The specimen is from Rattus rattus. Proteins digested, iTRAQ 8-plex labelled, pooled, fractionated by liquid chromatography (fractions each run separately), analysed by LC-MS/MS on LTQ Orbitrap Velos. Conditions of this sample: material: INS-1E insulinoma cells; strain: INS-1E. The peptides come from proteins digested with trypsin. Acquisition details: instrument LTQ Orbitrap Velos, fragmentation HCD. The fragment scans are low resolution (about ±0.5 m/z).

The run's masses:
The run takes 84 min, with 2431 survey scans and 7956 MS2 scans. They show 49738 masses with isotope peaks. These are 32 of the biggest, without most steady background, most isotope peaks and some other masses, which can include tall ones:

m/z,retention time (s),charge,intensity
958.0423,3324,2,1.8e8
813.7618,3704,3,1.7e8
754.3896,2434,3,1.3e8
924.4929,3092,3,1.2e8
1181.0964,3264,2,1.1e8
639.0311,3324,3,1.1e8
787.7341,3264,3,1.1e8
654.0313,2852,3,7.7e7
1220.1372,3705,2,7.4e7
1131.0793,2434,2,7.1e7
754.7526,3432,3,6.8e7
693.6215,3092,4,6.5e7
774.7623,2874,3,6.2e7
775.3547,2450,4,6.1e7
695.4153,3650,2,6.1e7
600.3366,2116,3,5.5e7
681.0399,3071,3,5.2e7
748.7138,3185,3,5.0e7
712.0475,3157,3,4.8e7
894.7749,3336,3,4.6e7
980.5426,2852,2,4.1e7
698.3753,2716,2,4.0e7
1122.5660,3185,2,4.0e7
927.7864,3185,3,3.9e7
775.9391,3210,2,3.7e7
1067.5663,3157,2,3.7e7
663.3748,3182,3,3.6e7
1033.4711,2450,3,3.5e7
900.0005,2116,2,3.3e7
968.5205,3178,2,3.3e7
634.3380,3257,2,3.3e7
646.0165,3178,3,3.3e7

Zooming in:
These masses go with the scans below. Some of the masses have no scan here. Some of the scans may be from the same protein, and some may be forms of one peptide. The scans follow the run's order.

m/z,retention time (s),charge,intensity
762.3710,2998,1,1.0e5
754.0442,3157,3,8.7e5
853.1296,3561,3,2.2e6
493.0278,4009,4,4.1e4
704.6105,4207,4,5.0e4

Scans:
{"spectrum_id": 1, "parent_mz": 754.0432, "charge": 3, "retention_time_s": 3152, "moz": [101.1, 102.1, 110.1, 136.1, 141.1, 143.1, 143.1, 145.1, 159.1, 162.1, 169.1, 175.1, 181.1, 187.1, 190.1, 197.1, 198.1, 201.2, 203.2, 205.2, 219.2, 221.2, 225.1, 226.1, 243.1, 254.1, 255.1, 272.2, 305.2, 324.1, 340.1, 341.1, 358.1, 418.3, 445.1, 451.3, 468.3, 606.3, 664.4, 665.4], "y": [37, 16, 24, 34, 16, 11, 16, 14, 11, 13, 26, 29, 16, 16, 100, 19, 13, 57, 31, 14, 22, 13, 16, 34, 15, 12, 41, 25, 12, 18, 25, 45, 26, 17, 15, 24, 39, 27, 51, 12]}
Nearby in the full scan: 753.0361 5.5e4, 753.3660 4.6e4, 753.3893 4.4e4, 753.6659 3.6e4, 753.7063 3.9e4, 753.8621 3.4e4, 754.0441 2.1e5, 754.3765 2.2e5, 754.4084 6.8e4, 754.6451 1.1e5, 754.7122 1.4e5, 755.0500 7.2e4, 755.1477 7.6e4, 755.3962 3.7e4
Peptide candidates:
  (itraq8)-SFESASAFAM(ox)AC(cam)ASAK(itraq8) [45%]
  none of these [55%]
Protein: Ryanodine receptor 3 (Ryr3, A0ABK0LPH6, Rattus norvegicus), if the peptide is right
Fragment matches:
226.1,y1++
305.2,y3++
451.3,y1+

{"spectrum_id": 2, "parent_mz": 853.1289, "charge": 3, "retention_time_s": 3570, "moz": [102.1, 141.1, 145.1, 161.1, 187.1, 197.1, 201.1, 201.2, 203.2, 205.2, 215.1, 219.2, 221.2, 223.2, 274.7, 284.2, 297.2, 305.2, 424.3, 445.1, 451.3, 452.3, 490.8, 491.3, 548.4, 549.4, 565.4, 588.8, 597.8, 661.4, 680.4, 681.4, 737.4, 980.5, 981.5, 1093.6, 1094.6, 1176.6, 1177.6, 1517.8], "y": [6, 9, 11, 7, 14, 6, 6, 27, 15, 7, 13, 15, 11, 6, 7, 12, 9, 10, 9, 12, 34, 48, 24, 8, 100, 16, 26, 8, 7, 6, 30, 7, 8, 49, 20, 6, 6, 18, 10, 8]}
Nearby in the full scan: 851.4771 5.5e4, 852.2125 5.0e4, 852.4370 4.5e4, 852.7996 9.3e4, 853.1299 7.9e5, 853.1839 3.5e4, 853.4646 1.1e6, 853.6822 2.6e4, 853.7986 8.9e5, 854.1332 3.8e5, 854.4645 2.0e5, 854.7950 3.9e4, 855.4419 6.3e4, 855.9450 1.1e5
Peptide candidates:
  (itraq8)-IM(ox)SSYK(itraq8)EITELAGYTAR [20%]
  (ac)-M(ox)HPSSLRPGRLALSPVPRGLSDR [15%]
  none of these [65%]
Fragment matches (first sequence):
284.2,y5++
491.3,y9++
565.4,b2+

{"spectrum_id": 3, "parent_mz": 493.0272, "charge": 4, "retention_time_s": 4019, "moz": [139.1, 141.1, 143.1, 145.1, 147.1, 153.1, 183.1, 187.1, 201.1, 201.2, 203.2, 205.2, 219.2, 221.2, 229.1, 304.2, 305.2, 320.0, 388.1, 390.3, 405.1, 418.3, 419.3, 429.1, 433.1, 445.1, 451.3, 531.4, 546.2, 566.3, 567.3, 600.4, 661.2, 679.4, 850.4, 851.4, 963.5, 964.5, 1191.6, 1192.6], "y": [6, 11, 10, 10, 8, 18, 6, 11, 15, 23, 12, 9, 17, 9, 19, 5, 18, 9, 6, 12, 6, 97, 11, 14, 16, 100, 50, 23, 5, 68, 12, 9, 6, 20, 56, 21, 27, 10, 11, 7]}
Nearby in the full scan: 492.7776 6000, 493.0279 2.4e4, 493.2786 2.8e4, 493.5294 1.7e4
Peptide candidates:
  (itraq8)-LGGTC(cam)VNVGC(cam)VPK(itraq8) [50%]
  none of these [50%]
Protein: Glutathione reductase (Gsr, A0A8I6A0A3, Rattus norvegicus), if the peptide is right
Fragment matches:
390.3,a1+
418.3,b1+
419.3,b1+ isotope
433.1,y5++ or y1-H2O+
451.3,y1+
531.4,y2-NH3+
963.5,y6+
964.5,y6+ isotope

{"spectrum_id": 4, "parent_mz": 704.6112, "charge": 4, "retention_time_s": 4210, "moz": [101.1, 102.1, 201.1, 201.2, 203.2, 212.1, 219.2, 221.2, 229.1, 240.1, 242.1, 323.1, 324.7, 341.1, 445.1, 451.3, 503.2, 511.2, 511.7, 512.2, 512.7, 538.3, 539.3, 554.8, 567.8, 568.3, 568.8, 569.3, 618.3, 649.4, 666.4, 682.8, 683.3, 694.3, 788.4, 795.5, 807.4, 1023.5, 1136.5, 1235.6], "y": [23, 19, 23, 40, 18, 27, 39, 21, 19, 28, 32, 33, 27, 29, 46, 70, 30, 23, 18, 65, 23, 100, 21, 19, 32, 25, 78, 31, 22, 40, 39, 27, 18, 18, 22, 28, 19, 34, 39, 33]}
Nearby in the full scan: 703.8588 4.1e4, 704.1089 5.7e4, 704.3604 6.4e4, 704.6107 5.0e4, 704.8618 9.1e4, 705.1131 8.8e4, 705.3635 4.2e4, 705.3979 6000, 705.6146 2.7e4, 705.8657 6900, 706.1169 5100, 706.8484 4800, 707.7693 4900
Peptide candidates: not identified

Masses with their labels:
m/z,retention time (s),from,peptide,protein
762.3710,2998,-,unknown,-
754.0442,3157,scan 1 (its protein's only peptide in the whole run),(itraq8)-SFESASAFAM(ox)AC(cam)ASAK(itraq8) (only a guess),"Ryr3, if the peptide is right (rests on one peptide)"
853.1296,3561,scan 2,(itraq8)-IM(ox)SSYK(itraq8)EITELAGYTAR (only a guess),-
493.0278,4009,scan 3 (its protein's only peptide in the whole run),(itraq8)-LGGTC(cam)VNVGC(cam)VPK(itraq8) (only a guess),"Gsr, if the peptide is right (rests on one peptide)"
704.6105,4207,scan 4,unknown,-